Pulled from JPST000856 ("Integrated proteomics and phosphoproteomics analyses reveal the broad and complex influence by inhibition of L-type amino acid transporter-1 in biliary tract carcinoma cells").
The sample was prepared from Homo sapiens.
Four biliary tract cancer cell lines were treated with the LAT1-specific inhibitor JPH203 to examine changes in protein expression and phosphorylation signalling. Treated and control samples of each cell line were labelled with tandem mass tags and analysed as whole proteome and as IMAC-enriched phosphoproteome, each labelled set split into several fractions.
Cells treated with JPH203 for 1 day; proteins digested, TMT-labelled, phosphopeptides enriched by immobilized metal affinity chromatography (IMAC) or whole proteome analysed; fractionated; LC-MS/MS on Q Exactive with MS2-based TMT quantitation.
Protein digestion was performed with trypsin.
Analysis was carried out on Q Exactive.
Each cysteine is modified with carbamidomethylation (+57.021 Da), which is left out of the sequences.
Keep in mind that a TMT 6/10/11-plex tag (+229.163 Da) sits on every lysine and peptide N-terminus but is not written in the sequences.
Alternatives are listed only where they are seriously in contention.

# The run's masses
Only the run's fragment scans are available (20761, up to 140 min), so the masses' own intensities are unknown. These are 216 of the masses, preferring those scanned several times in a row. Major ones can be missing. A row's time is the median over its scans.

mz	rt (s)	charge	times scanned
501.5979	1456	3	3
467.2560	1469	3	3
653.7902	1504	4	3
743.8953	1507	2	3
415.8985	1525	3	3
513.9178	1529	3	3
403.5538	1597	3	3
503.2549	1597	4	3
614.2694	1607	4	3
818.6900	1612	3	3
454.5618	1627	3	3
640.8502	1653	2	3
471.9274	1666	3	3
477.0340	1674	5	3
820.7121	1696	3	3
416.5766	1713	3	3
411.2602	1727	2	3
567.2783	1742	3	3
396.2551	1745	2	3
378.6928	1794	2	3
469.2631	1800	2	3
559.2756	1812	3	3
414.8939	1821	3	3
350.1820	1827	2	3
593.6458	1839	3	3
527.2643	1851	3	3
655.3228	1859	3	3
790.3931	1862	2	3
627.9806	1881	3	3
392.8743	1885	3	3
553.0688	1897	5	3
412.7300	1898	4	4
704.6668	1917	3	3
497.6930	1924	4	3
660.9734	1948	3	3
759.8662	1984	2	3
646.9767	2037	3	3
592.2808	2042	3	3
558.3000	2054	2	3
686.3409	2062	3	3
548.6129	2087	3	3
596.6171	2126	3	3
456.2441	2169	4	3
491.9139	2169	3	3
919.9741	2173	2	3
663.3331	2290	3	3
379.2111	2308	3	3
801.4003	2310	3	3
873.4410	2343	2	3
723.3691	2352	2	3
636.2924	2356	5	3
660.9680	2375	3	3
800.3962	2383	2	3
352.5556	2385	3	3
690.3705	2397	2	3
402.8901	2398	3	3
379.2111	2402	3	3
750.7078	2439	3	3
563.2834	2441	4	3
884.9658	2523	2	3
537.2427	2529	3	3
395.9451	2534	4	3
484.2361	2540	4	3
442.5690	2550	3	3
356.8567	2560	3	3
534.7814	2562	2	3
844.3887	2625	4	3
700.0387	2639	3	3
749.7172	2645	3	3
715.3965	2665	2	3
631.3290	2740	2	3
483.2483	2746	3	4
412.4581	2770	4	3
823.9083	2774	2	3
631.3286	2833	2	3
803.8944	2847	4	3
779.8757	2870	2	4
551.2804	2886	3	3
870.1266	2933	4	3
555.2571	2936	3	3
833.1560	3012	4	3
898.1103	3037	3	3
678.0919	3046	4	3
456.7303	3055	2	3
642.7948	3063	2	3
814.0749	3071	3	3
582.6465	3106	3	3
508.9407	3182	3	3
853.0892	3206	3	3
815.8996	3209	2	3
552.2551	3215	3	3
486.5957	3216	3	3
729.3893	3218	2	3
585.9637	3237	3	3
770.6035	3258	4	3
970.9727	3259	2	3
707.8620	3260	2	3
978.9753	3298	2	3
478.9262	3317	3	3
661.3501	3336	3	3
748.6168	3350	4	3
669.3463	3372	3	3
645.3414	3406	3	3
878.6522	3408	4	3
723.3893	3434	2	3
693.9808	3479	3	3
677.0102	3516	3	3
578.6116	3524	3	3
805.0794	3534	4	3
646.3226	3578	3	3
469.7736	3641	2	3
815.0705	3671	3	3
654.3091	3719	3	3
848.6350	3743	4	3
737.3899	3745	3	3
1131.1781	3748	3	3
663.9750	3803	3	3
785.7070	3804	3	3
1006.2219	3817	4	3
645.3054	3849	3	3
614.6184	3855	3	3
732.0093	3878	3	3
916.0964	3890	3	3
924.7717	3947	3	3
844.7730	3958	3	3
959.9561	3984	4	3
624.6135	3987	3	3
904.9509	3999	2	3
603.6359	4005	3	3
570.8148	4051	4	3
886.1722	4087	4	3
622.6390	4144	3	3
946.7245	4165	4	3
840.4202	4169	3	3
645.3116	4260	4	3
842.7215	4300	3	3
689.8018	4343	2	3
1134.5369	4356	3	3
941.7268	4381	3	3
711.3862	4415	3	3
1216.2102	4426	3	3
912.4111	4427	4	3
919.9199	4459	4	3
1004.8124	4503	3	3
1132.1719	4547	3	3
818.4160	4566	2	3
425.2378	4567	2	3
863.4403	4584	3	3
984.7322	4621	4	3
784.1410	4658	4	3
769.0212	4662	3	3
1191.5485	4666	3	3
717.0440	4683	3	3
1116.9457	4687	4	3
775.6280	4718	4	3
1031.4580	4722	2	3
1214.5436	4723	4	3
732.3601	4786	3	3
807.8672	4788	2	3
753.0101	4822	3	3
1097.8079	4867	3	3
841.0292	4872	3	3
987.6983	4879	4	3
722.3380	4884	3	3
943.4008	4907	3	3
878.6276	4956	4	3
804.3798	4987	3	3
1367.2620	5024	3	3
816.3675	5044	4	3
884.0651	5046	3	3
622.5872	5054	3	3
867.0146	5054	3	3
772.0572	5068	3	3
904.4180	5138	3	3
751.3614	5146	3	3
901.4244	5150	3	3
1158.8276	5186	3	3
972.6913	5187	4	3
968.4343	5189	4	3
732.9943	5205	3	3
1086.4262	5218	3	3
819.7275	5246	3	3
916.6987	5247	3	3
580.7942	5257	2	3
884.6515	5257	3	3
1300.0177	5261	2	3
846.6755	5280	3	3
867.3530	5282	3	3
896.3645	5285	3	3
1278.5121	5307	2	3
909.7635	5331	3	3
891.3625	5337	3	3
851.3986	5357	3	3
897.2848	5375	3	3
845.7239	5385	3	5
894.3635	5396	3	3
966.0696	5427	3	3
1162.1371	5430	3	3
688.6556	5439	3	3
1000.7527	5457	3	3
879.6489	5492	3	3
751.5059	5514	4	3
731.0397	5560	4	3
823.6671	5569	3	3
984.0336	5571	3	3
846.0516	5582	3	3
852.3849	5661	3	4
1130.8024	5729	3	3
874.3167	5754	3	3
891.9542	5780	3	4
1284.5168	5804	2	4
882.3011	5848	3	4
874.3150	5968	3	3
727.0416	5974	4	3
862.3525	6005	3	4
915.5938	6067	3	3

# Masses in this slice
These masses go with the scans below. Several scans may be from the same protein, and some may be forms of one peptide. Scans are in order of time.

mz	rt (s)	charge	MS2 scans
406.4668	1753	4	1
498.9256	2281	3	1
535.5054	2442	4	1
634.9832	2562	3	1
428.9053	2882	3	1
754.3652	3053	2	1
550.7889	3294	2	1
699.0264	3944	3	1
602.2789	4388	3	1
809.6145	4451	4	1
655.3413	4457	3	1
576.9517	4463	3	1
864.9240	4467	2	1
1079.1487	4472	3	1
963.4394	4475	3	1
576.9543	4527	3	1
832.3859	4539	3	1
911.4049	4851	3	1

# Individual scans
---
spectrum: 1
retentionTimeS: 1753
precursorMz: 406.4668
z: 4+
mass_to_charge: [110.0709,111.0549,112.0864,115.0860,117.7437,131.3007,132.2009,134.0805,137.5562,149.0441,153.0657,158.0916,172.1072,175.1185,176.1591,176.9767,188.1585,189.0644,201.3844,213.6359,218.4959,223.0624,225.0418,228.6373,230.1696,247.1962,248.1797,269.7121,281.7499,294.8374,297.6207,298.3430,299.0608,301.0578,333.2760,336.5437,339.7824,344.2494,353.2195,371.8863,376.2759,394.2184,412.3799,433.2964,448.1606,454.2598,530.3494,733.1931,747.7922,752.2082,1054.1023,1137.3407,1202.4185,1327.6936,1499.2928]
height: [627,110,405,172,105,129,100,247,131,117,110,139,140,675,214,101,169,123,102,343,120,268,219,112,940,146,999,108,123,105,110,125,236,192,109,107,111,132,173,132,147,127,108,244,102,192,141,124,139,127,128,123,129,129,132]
Fragment matches: none
Suggested sequence: no confident match

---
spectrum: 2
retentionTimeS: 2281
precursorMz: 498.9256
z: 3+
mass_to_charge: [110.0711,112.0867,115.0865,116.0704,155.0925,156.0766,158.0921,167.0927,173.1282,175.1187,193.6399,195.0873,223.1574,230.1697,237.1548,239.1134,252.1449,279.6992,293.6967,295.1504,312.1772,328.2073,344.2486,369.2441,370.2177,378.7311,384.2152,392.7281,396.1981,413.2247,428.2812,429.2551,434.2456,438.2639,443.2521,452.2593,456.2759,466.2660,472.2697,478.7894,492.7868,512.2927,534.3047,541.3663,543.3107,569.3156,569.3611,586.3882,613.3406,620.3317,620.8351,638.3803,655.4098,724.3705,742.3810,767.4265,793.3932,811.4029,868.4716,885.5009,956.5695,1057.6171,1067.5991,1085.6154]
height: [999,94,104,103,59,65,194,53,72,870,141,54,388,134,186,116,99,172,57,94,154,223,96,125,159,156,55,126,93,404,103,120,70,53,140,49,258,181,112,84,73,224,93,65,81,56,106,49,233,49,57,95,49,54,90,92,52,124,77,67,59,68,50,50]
Fragment matches:
y5 2+: 392.7281
y6 +T: 885.5009
y6 2+: 443.2521
y7 2+ +V: 492.7868
y5-NH3: 767.4265
y5-NH3 2+: 384.2152
y6-NH3: 868.4716
y6-H2O 2+: 434.2456
y8-H2O 2+: 512.2927
b5-H3PO4: 613.3406
precursor-H3PO4 3+: 466.2660
immonium H: 110.0711
whole tag: 230.1697
Suggested sequence: GS[Phospho]GVTSSPHK (very low, 30%); else GSGVT[Phospho]SSPHK (very low, 5%); else something else (medium, 65%)
The peaks do not settle the modification site.

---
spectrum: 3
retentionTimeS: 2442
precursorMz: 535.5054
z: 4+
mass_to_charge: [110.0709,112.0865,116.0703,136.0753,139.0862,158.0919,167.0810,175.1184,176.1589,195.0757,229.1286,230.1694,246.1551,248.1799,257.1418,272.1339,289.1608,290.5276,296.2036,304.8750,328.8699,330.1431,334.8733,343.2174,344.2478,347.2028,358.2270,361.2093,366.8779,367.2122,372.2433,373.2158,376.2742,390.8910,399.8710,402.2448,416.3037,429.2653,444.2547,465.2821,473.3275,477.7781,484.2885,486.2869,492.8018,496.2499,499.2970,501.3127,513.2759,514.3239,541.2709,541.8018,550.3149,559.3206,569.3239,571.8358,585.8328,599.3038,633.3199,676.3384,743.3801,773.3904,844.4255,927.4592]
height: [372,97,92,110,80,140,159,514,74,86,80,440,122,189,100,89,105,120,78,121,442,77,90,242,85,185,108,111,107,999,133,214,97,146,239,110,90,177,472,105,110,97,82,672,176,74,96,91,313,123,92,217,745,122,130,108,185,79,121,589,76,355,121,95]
Fragment matches:
y1 +R: 175.1184
y2 +A: 246.1551
y3 +T: 347.2028
y4 +P: 444.2547
b6 2+: 599.3038
b6 3+: 399.8710
y1-NH3: 158.0919
y2-NH3: 229.1286
y5-H3PO4: 513.2759
y5-H3PO4 2+: 257.1418
y6-H3PO4: 676.3384
y7-H3PO4: 773.3904
y8-H3PO4: 844.4255
b5-H3PO4 2+: 492.8018
b6-H3PO4 2+: 550.3149
b7-H3PO4 2+: 585.8328
immonium R-NH3: 112.0865
immonium Y: 136.0753
whole tag: 230.1694
Suggested sequence: RKGS[Phospho]DDAPYS[Phospho]PTAR (high, 99%)

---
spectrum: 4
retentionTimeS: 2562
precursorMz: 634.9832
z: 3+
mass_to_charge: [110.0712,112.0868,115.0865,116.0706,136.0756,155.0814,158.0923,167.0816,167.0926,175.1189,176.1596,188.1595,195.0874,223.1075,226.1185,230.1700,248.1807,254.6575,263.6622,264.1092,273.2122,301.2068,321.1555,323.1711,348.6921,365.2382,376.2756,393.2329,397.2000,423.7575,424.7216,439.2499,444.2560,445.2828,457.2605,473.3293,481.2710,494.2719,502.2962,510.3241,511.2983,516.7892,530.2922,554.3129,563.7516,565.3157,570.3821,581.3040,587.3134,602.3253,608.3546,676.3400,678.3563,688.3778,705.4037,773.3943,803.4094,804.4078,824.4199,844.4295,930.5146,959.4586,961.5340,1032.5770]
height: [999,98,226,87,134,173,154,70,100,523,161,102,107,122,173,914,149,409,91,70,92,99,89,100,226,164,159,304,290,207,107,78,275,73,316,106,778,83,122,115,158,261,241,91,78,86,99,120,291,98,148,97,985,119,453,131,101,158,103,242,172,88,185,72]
Against scan 3, the neutral mass is about 236.06 Da lighter. Shared peaks include that scan's y1 and y4. Moved by the same mass, divided by the ion's charge: that scan's b6 2+ to 481.2710 (b5 2+ here).
Fragment matches:
y1 +R: 175.1189
y4 +PTA: 444.2560
b4 2+: 423.7575
b5 +D: 961.5340
b5 2+: 481.2710
b6 +A: 1032.5770
b6 2+: 516.7892
b7 2+ +P: 565.3157
y1-NH3: 158.0923
y6-H3PO4: 676.3400
y7-H3PO4: 773.3943
y8-H3PO4: 844.4295
y9-H3PO4: 959.4586
precursor-H3PO4 3+: 602.3253
immonium R-NH3: 112.0868
immonium Y: 136.0756
whole tag: 230.1700
Suggested sequence: KGSDDAPYS[Phospho]PTAR (high, 99%)

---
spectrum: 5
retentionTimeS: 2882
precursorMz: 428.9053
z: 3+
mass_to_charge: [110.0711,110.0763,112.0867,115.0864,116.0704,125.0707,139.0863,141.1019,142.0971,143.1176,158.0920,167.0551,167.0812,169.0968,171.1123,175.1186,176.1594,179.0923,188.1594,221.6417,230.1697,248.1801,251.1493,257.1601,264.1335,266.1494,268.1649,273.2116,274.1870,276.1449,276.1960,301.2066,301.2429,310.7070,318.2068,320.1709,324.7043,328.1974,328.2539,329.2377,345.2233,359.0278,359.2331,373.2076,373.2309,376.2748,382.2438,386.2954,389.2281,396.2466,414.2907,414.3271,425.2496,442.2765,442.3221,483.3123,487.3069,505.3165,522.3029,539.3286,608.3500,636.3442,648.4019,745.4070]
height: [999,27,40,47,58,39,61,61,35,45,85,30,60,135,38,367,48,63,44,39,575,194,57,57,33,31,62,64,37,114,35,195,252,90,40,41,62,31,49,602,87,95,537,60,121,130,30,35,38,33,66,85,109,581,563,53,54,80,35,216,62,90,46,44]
Fragment matches:
y1 +R: 175.1186
y2 +V: 274.1870
y3 +A: 345.2233
y4 +P: 442.2765
y4 2+: 221.6417
y5 +P: 539.3286
b1 +V: 329.2377
b2 +L: 442.3221
y1-NH3: 158.0920
y2-NH3: 257.1601
y3-NH3: 328.1974
y4-NH3: 425.2496
y5-NH3: 522.3029
y6-H3PO4: 608.3500
y7-H3PO4: 745.4070
y7-H3PO4 2+: 373.2076
b4-H3PO4: 648.4019
b4-H3PO4 2+: 324.7043
b5-H3PO4 2+: 373.2309
a1: 301.2429
a2: 414.3271
precursor-H3PO4 3+: 396.2466
internal PA-CO: 141.1019
internal AV-CO: 143.1176
internal PA: 169.0968
internal AV: 171.1123
internal LH: 251.1493
internal PPA: 266.1494
internal PAV: 268.1649
immonium H: 110.0711
immonium R-NH3: 112.0867
whole tag: 230.1697
Suggested sequence: VLHS[Phospho]PPAVR (high, 99%)

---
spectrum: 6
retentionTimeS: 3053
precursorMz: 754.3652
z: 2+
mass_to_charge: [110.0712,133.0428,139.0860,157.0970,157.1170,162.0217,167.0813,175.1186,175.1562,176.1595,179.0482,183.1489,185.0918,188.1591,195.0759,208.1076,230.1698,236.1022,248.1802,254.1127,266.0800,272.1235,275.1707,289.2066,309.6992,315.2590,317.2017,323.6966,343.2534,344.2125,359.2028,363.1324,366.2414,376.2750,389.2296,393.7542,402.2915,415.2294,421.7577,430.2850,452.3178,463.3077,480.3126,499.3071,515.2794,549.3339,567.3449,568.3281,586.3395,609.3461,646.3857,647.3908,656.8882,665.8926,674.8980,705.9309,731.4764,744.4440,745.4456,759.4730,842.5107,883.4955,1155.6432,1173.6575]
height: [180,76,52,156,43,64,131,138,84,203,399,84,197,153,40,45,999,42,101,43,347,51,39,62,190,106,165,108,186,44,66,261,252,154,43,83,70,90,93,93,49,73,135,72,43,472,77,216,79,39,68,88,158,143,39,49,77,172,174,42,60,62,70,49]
Fragment matches:
y1 +K: 376.2750
y2 +S: 463.3077
y4 +PS: 647.3908
y5 +P: 744.4440
b1 +S: 317.2017
b2 +L: 430.2850
b3-H3PO4: 499.3071
a1: 289.2066
a2: 402.2915
whole tag: 230.1698
Suggested sequence: SLS[Phospho]S[Phospho]PPSSK (fairly high, 90%)

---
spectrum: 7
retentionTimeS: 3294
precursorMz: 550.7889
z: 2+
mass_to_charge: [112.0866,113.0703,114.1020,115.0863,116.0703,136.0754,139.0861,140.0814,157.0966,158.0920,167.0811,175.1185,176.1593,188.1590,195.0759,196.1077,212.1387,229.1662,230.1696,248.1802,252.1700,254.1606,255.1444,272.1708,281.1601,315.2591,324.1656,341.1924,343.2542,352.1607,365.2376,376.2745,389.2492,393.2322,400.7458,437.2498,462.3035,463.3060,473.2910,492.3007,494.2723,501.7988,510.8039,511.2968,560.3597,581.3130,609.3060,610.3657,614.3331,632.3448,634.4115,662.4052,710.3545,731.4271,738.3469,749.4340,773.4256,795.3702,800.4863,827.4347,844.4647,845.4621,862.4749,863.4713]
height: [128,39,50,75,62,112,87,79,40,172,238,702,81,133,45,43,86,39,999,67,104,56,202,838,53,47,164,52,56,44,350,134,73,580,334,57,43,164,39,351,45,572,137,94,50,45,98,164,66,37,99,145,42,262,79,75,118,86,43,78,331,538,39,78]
Fragment matches:
y1 +R: 175.1185
y2 +P: 272.1708
b1 +Y: 393.2322
b2 +V: 492.3007
b4 +GL: 662.4052
y1-NH3: 158.0920
y2-H2O: 254.1606
y2-NH3: 255.1444
y3-H3PO4: 341.1924
y5-H3PO4: 511.2968
y6-H3PO4: 610.3657
b5-H3PO4: 731.4271
a1: 365.2376
a4: 634.4115
precursor-H3PO4 2+: 501.7988
internal VG: 157.0966
immonium R-NH3: 112.0866
immonium Y: 136.0754
whole tag: 230.1696
Suggested sequence: YVGLS[Phospho]PR (high, 99%)

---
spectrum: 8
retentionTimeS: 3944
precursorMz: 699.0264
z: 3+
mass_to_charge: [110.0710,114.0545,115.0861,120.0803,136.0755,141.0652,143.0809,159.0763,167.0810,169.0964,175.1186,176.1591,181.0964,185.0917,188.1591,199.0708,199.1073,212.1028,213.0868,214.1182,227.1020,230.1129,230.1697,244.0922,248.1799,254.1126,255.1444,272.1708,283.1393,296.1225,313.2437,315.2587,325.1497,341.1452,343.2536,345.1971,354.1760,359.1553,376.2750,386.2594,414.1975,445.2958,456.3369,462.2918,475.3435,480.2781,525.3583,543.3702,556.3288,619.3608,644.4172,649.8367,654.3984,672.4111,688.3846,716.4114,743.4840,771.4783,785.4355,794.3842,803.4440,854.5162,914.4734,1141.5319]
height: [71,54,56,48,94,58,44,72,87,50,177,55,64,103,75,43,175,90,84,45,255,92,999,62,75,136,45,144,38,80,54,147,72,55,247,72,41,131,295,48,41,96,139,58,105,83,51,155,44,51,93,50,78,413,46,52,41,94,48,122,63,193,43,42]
Fragment matches:
y3 +PEN: 359.1553
y4 +K: 716.4114
y5 +S: 803.4440
b1 +I: 343.2536
b2 +L: 456.3369
b3 +S: 543.3702
b4 +E: 672.4111
b5 +V: 771.4783
y2-H2O: 244.0922
y3-H2O: 341.1452
y5-H2O: 785.4355
y6-NH3: 914.4734
b3-H2O: 525.3583
b4-H2O: 654.3984
b6-H3PO4: 854.5162
a1: 315.2587
a4: 644.4172
a5: 743.4840
internal DQSK: 688.3846
whole tag: 230.1697
Suggested sequence: ILSEVT[Phospho]PDQSKPEN (high, 98%)

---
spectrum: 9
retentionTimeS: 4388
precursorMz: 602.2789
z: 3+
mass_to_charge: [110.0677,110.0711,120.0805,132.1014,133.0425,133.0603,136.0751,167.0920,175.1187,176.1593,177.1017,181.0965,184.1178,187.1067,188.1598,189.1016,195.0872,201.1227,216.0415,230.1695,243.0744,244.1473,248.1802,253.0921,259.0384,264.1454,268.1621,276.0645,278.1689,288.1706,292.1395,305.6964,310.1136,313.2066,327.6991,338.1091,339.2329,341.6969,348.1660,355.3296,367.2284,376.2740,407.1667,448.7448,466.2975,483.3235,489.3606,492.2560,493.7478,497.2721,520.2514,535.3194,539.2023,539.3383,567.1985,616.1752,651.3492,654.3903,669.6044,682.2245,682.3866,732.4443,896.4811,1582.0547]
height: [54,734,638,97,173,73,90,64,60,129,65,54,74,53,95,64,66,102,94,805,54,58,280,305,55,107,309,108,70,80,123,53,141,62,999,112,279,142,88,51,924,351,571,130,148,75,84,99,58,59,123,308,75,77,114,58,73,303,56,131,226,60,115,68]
Fragment matches: none
Suggested sequence: unassigned

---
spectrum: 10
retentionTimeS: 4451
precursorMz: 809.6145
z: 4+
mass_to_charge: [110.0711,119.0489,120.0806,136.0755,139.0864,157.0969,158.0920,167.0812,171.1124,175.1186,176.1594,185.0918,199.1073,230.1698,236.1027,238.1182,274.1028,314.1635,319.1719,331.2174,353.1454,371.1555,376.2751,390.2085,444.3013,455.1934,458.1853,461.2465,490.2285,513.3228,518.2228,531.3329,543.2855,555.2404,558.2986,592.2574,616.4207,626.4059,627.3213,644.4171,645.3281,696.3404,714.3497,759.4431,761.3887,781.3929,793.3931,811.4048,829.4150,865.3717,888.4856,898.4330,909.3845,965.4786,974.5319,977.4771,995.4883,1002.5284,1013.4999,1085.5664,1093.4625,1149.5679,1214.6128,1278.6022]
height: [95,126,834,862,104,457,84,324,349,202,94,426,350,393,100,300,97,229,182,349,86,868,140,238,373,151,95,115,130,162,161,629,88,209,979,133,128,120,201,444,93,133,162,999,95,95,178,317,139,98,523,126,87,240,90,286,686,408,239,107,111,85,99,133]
Fragment matches:
y1 +R: 175.1186
y3 +GS: 319.1719
y4 +A: 390.2085
y5 +A: 461.2465
y6 +P: 558.2986
y9 +PSS[Phospho]: 909.3845
y9 2+: 455.1934
y11 +PS: 1093.4625
b1 +T: 331.2174
b2 +I: 444.3013
b3 +S: 531.3329
b4 +I: 644.4171
b5 +D: 759.4431
b6 +E: 888.4856
b7 +N: 1002.5284
b8 +M[Oxidation]: 1149.5679
b9 +E: 1278.6022
y1-NH3: 158.0920
y7-H3PO4: 627.3213
y7-H3PO4 2+: 314.1635
y8-H3PO4: 714.3497
y9-H3PO4: 811.4048
y10-H3PO4: 898.4330
y11-H3PO4: 995.4883
b3-H2O: 513.3228
b4-H2O: 626.4059
b8-CH4SO: 1085.5664
b9-CH4SO: 1214.6128
a4: 616.4207
a7: 974.5319
internal PS-CO: 157.0969
internal PS-H2O: 167.0812
internal PT-CO: 171.1124
internal PS: 185.0918
internal PT: 199.1073
internal TGD: 274.1028
internal PTGD: 371.1555
internal PTGDF: 518.2228
internal PSPTGD: 555.2404
immonium F: 120.0806
immonium Y: 136.0755
whole tag: 230.1698
Suggested sequence: TISIDENM[Oxidation]EPSPTGDFYPSPSS[Phospho]PAAGSR (fairly high, 95%)

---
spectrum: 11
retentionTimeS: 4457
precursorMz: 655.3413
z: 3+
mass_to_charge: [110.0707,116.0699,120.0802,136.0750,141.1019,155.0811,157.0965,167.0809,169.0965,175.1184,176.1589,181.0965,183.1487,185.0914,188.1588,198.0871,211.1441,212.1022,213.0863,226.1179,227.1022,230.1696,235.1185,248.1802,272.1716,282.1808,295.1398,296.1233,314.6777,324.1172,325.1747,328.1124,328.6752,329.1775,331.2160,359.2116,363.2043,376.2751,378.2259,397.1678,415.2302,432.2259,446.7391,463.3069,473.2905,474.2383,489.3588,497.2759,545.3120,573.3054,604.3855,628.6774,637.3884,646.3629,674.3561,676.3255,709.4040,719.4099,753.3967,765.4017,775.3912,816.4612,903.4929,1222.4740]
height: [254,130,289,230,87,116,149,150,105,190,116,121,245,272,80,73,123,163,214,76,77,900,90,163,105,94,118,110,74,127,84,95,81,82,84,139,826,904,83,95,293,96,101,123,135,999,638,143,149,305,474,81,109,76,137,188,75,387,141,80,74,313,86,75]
Fragment matches:
y1 +K: 376.2751
y2 +L: 489.3588
y3 +D: 604.3855
y4 +D: 719.4099
y5 +P: 816.4612
y6 +S: 903.4929
b1 +E: 359.2116
b2 +D: 474.2383
b3 +V: 573.3054
b5-H3PO4: 753.3967
a1: 331.2160
a3: 545.3120
internal PDD: 328.1124
whole tag: 230.1696
Suggested sequence: EDVT[Phospho]PPLSPDDLK (fairly high, 85%); else EDVTPPLS[Phospho]PDDLK (very low, 10%)
The peaks do not settle the modification site.

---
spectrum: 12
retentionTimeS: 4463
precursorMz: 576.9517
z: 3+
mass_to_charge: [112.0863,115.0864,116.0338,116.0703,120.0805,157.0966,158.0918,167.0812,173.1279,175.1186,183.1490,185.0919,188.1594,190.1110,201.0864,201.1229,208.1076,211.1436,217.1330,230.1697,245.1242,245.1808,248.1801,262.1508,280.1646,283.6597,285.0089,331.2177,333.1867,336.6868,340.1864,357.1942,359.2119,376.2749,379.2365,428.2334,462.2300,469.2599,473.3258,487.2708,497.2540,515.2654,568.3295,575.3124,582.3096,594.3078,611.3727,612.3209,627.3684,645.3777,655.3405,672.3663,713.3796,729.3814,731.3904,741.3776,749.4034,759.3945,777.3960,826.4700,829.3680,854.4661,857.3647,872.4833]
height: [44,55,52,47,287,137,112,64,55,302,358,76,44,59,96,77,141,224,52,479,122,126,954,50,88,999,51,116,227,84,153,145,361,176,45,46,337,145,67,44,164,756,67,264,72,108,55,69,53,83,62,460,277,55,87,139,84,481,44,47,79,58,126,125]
Fragment matches:
y1 +R: 175.1186
y2 +S: 262.1508
y3 +A: 333.1867
y4 +E: 462.2300
y5 +L: 575.3124
y6 +P: 672.3663
y6 2+: 336.6868
y7 +S: 759.3945
y8 +L: 872.4833
b1 +E: 359.2119
b5: 857.3647
y1-NH3: 158.0918
y2-NH3: 245.1242
y6-NH3: 655.3405
y8-H2O: 854.4661
b2-H2O: 428.2334
b3-H3PO4: 515.2654
b4-H3PO4: 612.3209
a1: 331.2177
a5: 829.3680
internal SP-CO: 157.0966
internal SP-H2O: 167.0812
internal LS-CO: 173.1279
internal PL-CO: 183.1490
internal SP: 185.0919
internal EA: 201.0864
internal LS: 201.1229
internal PL: 211.1436
internal PLE: 340.1864
immonium R-NH3: 112.0863
immonium F: 120.0805
whole tag: 230.1697
Suggested sequence: ESS[Phospho]PFLSPLEASR (medium, 75%); else ES[Phospho]SPFLSPLEASR (very low, 20%)
The peaks do not settle the modification site.

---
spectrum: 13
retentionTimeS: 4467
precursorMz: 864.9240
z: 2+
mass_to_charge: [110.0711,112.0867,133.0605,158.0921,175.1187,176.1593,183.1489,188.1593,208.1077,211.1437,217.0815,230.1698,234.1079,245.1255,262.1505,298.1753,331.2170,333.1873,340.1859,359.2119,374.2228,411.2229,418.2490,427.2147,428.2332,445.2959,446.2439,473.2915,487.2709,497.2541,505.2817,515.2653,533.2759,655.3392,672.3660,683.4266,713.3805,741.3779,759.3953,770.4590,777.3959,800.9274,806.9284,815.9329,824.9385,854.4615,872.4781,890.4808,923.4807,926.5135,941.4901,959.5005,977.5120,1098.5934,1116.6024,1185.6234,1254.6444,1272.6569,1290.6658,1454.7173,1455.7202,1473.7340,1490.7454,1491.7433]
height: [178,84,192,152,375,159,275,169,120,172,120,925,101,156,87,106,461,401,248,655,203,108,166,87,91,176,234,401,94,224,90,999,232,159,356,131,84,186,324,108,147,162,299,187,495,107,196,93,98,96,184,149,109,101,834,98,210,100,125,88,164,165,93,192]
Fragment matches:
y1 +R: 175.1187
y2 +S: 262.1505
y3 +A: 333.1873
y6 +PLE: 672.3660
b1 +E: 359.2119
b2 +S: 446.2439
b3 +S: 533.2759
b5 +PF: 777.3959
b6 +L: 890.4808
y1-NH3: 158.0921
y2-NH3: 245.1255
y6-NH3: 655.3392
y10-H3PO4: 1098.5934
y11-H3PO4: 1185.6234
y12-H3PO4: 1272.6569
b2-H2O: 428.2332
b3-H2O: 515.2653
b6-H2O: 872.4781
b7-H3PO4: 959.5005
a1: 331.2170
a2: 418.2490
a3: 505.2817
precursor-H3PO4 2+: 815.9329
internal PL-CO: 183.1489
internal PL: 211.1437
internal PLE: 340.1859
internal PLEA: 411.2229
immonium R-NH3: 112.0867
whole tag: 230.1698
Suggested sequence: ESSPFLS[Phospho]PLEASR (fairly high, 95%)

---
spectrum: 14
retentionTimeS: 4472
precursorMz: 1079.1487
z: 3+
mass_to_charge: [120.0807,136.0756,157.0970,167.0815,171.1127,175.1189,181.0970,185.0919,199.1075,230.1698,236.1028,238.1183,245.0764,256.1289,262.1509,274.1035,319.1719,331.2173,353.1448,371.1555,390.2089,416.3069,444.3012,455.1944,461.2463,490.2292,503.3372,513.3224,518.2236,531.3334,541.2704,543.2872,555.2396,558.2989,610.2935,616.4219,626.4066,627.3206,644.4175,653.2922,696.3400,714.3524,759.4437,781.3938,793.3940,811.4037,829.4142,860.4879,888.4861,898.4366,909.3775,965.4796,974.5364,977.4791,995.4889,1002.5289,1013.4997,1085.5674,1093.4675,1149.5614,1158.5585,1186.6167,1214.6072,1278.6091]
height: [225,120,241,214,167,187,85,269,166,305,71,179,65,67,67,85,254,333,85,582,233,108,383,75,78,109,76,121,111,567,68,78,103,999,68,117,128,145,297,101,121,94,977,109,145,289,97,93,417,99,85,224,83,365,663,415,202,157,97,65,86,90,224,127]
The same neutral mass as scan 10, at another charge and at about the same time. The peaks in common include scan 10's y1, y3, y4, y5, y6, y9, y9 2+ and y11.
Fragment matches:
y1 +R: 175.1189
y2 +S: 262.1509
y3 +G: 319.1719
y4 +A: 390.2089
y5 +A: 461.2463
y6 +P: 558.2989
y9 +PSS[Phospho]: 909.3775
y9 2+: 455.1944
y11 +PS: 1093.4675
b1 +T: 331.2173
b2 +I: 444.3012
b3 +S: 531.3334
b4 +I: 644.4175
b5 +D: 759.4437
b6 +E: 888.4861
b7 +N: 1002.5289
b8 +M[Oxidation]: 1149.5614
b9 +E: 1278.6091
y6-NH3: 541.2704
y7-H3PO4: 627.3206
y8-H3PO4: 714.3524
y9-H3PO4: 811.4037
y10-H3PO4: 898.4366
y11-H3PO4: 995.4889
y12-H3PO4: 1158.5585
b3-H2O: 513.3224
b4-H2O: 626.4066
b8-CH4SO: 1085.5674
b9-CH4SO: 1214.6072
a2: 416.3069
a3: 503.3372
a4: 616.4219
a6: 860.4879
a7: 974.5364
internal PS-CO: 157.0970
internal PS-H2O: 167.0815
internal PT-CO: 171.1127
internal PT-H2O: 181.0970
internal PS: 185.0919
internal PT: 199.1075
internal PTG-H2O: 238.1183
internal DE: 245.0764
internal PTG: 256.1289
internal TGD: 274.1035
internal PTGD: 371.1555
internal PTGDF: 518.2236
internal PSPTGD: 555.2396
immonium F: 120.0807
immonium Y: 136.0756
whole tag: 230.1698
Suggested sequence: TISIDENM[Oxidation]EPSPTGDFYPSPSS[Phospho]PAAGSR (fairly high, 95%)

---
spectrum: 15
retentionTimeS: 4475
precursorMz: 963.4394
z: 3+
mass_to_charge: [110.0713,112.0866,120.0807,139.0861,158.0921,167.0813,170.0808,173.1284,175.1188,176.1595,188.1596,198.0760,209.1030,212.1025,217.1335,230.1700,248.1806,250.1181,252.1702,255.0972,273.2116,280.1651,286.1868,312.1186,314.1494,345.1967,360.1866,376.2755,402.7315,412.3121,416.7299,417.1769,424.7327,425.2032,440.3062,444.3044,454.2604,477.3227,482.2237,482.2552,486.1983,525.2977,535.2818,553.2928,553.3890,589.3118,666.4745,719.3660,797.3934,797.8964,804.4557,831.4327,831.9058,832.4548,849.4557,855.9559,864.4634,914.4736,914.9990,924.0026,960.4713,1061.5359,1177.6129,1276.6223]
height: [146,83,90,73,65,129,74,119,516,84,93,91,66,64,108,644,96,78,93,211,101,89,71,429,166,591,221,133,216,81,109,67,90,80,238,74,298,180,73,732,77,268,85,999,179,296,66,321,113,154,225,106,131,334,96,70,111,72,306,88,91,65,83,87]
Fragment matches:
y1 +R: 175.1188
y3 +LR: 444.3044
y7 2+: 424.7327
y10 +SLE: 1177.6129
y10 2+: 589.3118
y14 2+: 797.3934
b1 +D: 345.1967
b2 +H: 482.2552
b3 +A: 553.2928
y1-NH3: 158.0921
y7-NH3: 831.4327
y8-NH3: 960.4713
y15-H3PO4 2+: 831.9058
b3-H2O: 535.2818
b5-H3PO4: 719.3660
b5-H3PO4 2+: 360.1866
b6-H3PO4: 832.4548
b6-H3PO4 2+: 416.7299
a2: 454.2604
a3: 525.2977
internal HA: 209.1030
internal PFGD: 417.1769
immonium H: 110.0713
immonium R-NH3: 112.0866
immonium F: 120.0807
whole tag: 230.1700
y14 2+ isotope: 797.8964
Suggested sequence: DHAPS[Phospho]IPTS[Phospho]PFGDSLESSTELRR (fairly high, 90%); else DHAPSIPT[Phospho]S[Phospho]PFGDSLESSTELRR (very low, 5%)
The peaks do not settle the modification site.

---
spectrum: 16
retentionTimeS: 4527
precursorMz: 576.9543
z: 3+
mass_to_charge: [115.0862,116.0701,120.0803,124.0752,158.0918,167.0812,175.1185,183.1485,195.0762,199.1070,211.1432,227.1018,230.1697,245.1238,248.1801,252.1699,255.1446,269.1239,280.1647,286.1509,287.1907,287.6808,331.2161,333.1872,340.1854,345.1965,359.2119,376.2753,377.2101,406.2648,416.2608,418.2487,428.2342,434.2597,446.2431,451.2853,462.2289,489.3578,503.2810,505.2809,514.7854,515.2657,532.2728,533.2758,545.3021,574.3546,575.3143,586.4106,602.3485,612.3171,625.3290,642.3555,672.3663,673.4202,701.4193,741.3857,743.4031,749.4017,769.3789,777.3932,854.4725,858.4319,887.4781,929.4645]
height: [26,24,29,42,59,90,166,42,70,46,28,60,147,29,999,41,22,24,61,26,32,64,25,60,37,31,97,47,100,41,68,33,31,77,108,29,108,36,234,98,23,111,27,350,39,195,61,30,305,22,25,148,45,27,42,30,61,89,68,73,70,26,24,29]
The same neutral mass as scan 13, in a different charge state. Shared peaks include that scan's b1, b2, b3, b5, y1, y3 and y6.
Fragment matches:
y1 +R: 175.1185
y3 +AS: 333.1872
y4 +E: 462.2289
y5 +L: 575.3143
y6 +P: 672.3663
b1 +E: 359.2119
b2 +S: 446.2431
b3 +S: 533.2758
b5 +PF: 777.3932
y1-NH3: 158.0918
y2-NH3: 245.1238
y7-H3PO4: 741.3857
y8-H3PO4: 854.4725
b2-H2O: 428.2342
b3-H2O: 515.2657
b4-H2O: 612.3171
a1: 331.2161
a2: 418.2487
a3: 505.2809
a5: 749.4017
internal PLE: 340.1854
immonium F: 120.0803
whole tag: 230.1697
Suggested sequence: ESSPFLS[Phospho]PLEASR (high, 99%)

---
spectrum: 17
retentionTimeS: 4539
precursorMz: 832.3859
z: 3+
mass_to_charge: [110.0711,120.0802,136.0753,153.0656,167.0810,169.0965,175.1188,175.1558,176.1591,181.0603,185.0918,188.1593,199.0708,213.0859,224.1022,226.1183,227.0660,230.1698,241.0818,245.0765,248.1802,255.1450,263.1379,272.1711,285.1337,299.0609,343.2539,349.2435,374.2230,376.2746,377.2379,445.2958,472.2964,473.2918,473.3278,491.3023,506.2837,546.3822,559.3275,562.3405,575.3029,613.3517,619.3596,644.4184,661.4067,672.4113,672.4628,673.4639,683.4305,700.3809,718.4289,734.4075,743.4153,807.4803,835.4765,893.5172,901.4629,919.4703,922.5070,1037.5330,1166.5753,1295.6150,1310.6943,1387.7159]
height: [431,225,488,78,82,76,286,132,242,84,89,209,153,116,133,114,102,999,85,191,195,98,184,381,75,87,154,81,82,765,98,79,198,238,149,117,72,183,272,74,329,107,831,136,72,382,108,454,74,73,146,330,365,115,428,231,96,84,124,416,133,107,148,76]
Fragment matches:
y1 +K: 376.2746
y2 +D: 491.3023
y3 +A: 562.3405
y4 +G: 619.3596
y5 +V: 718.4289
b1 +L: 343.2539
b2 +E: 472.2964
b3 +S: 559.3275
b4 +L: 672.4113
b5 +Y: 835.4765
b6 +S: 922.5070
b7 +D: 1037.5330
b8 +E: 1166.5753
b9 +E: 1295.6150
y2-H2O: 473.2918
a4: 644.4184
a5: 807.4803
immonium Y: 136.0753
whole tag: 230.1698
Suggested sequence: LESLYSDEEDES[Phospho]AVGADK (high, 99%)

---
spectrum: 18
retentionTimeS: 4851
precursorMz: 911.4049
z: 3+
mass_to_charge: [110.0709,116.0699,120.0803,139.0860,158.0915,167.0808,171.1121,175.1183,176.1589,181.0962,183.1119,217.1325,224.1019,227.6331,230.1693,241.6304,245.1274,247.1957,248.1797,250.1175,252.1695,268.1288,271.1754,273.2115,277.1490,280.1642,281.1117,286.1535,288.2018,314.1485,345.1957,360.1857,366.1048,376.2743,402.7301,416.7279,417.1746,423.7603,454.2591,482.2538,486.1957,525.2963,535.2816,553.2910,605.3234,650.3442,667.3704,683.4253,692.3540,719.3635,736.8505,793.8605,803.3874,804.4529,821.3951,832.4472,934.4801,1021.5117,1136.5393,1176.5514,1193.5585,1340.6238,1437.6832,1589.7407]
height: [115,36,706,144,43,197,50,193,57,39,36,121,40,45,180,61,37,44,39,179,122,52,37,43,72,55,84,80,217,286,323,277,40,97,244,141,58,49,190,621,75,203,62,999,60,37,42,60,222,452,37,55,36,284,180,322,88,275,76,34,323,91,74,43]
Compared with scan 15, the neutral mass is about 156.10 Da lighter. The peaks in common include that scan's b1, b2, b3 and y1. Moved by the same mass: scan 15's y3 to 288.2018 (y2 here), y10 to 1021.5117 (y9 here).
Fragment matches:
y1 +R: 175.1183
y2 +L: 288.2018
y5 +STE: 605.3234
y6 +S: 692.3540
y7 +E: 821.3951
y8 +L: 934.4801
y9 +S: 1021.5117
y10 +D: 1136.5393
y11 +G: 1193.5585
y12 +F: 1340.6238
y13 +P: 1437.6832
b1 +D: 345.1957
b2 +H: 482.2538
b2 2+: 241.6304
b3 +A: 553.2910
b3 2+: 277.1490
b4 +P: 650.3442
y1-NH3: 158.0915
y2-NH3: 271.1754
y7-H2O: 803.3874
b3-H2O: 535.2816
b5-H3PO4: 719.3635
b5-H3PO4 2+: 360.1857
b6-H3PO4: 832.4472
b6-H3PO4 2+: 416.7279
a2: 454.2591
a3: 525.2963
internal PF-CO: 217.1325
internal PF: 245.1274
internal PTS[Phospho]: 366.1048
internal PFGD: 417.1746
immonium H: 110.0709
immonium F: 120.0803
whole tag: 230.1693
Suggested sequence: DHAPS[Phospho]IPTS[Phospho]PFGDSLESSTELR (fairly high, 85%); else DHAPS[Phospho]IPT[Phospho]SPFGDSLESSTELR (very low, 15%)
The peaks do not settle the modification site.

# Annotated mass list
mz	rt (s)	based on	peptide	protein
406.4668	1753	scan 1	unassigned	-
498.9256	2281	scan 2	GS[Phospho]GVTSSPHK (only a guess)	MTCL1, if the peptide is right
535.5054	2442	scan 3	RKGS[Phospho]DDAPYS[Phospho]PTAR	PHF2
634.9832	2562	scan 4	KGSDDAPYS[Phospho]PTAR	PHF2
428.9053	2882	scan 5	VLHS[Phospho]PPAVR	MTCL1
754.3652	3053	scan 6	SLS[Phospho]S[Phospho]PPSSK	NFIB (or a close relative)
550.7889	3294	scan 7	YVGLS[Phospho]PR	NFIB (or a close relative)
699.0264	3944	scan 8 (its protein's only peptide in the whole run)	ILSEVT[Phospho]PDQSKPEN	OIP5 (rests on one peptide)
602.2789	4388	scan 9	unassigned	-
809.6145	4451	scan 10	TISIDENM[Oxidation]EPSPTGDFYPSPSS[Phospho]PAAGSR	NFIB (or a close relative)
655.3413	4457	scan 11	EDVT[Phospho]PPLSPDDLK (site uncertain)	MTCL1
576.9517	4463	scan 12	ESS[Phospho]PFLSPLEASR (site uncertain)	SLC12A4
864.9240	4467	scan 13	ESSPFLS[Phospho]PLEASR	SLC12A4
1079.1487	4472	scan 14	TISIDENM[Oxidation]EPSPTGDFYPSPSS[Phospho]PAAGSR	NFIB (or a close relative)
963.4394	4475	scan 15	DHAPS[Phospho]IPTS[Phospho]PFGDSLESSTELRR (site uncertain)	MTCL1
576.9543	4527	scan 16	ESSPFLS[Phospho]PLEASR	SLC12A4
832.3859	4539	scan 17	LESLYSDEEDES[Phospho]AVGADK	SLC12A4
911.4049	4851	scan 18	DHAPS[Phospho]IPTS[Phospho]PFGDSLESSTELR (site uncertain)	MTCL1

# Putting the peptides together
- Scans 3 and 4: 2 peptides of Lysine-specific demethylase PHF2 (PHF2, O75151). These scans cover residues 896-909 of its 1096 residues.
- Scans 5, 11, 15 and 18: 4 peptides of Microtubule cross-linking factor 1 (MTCL1, Q9Y4B5). These scans cover residues 614-636, 1414-1426 and 1511-1519 of its 1905 residues. Scan 2 may belong here too.
- Scans 6, 7, 10 and 14: 3 peptides of Isoform 5 of Nuclear factor 1 B-type (NFIB, O00712-5). These scans cover residues 262-270, 274-301 and 474-480 of its 494 residues. Each could also come from a close relative.
- Scans 12, 13, 16 and 17: 2 peptides of Solute carrier family 12 member 4 (SLC12A4, Q9UP95). These scans cover residues 45-57 and 962-979 of its 1085 residues.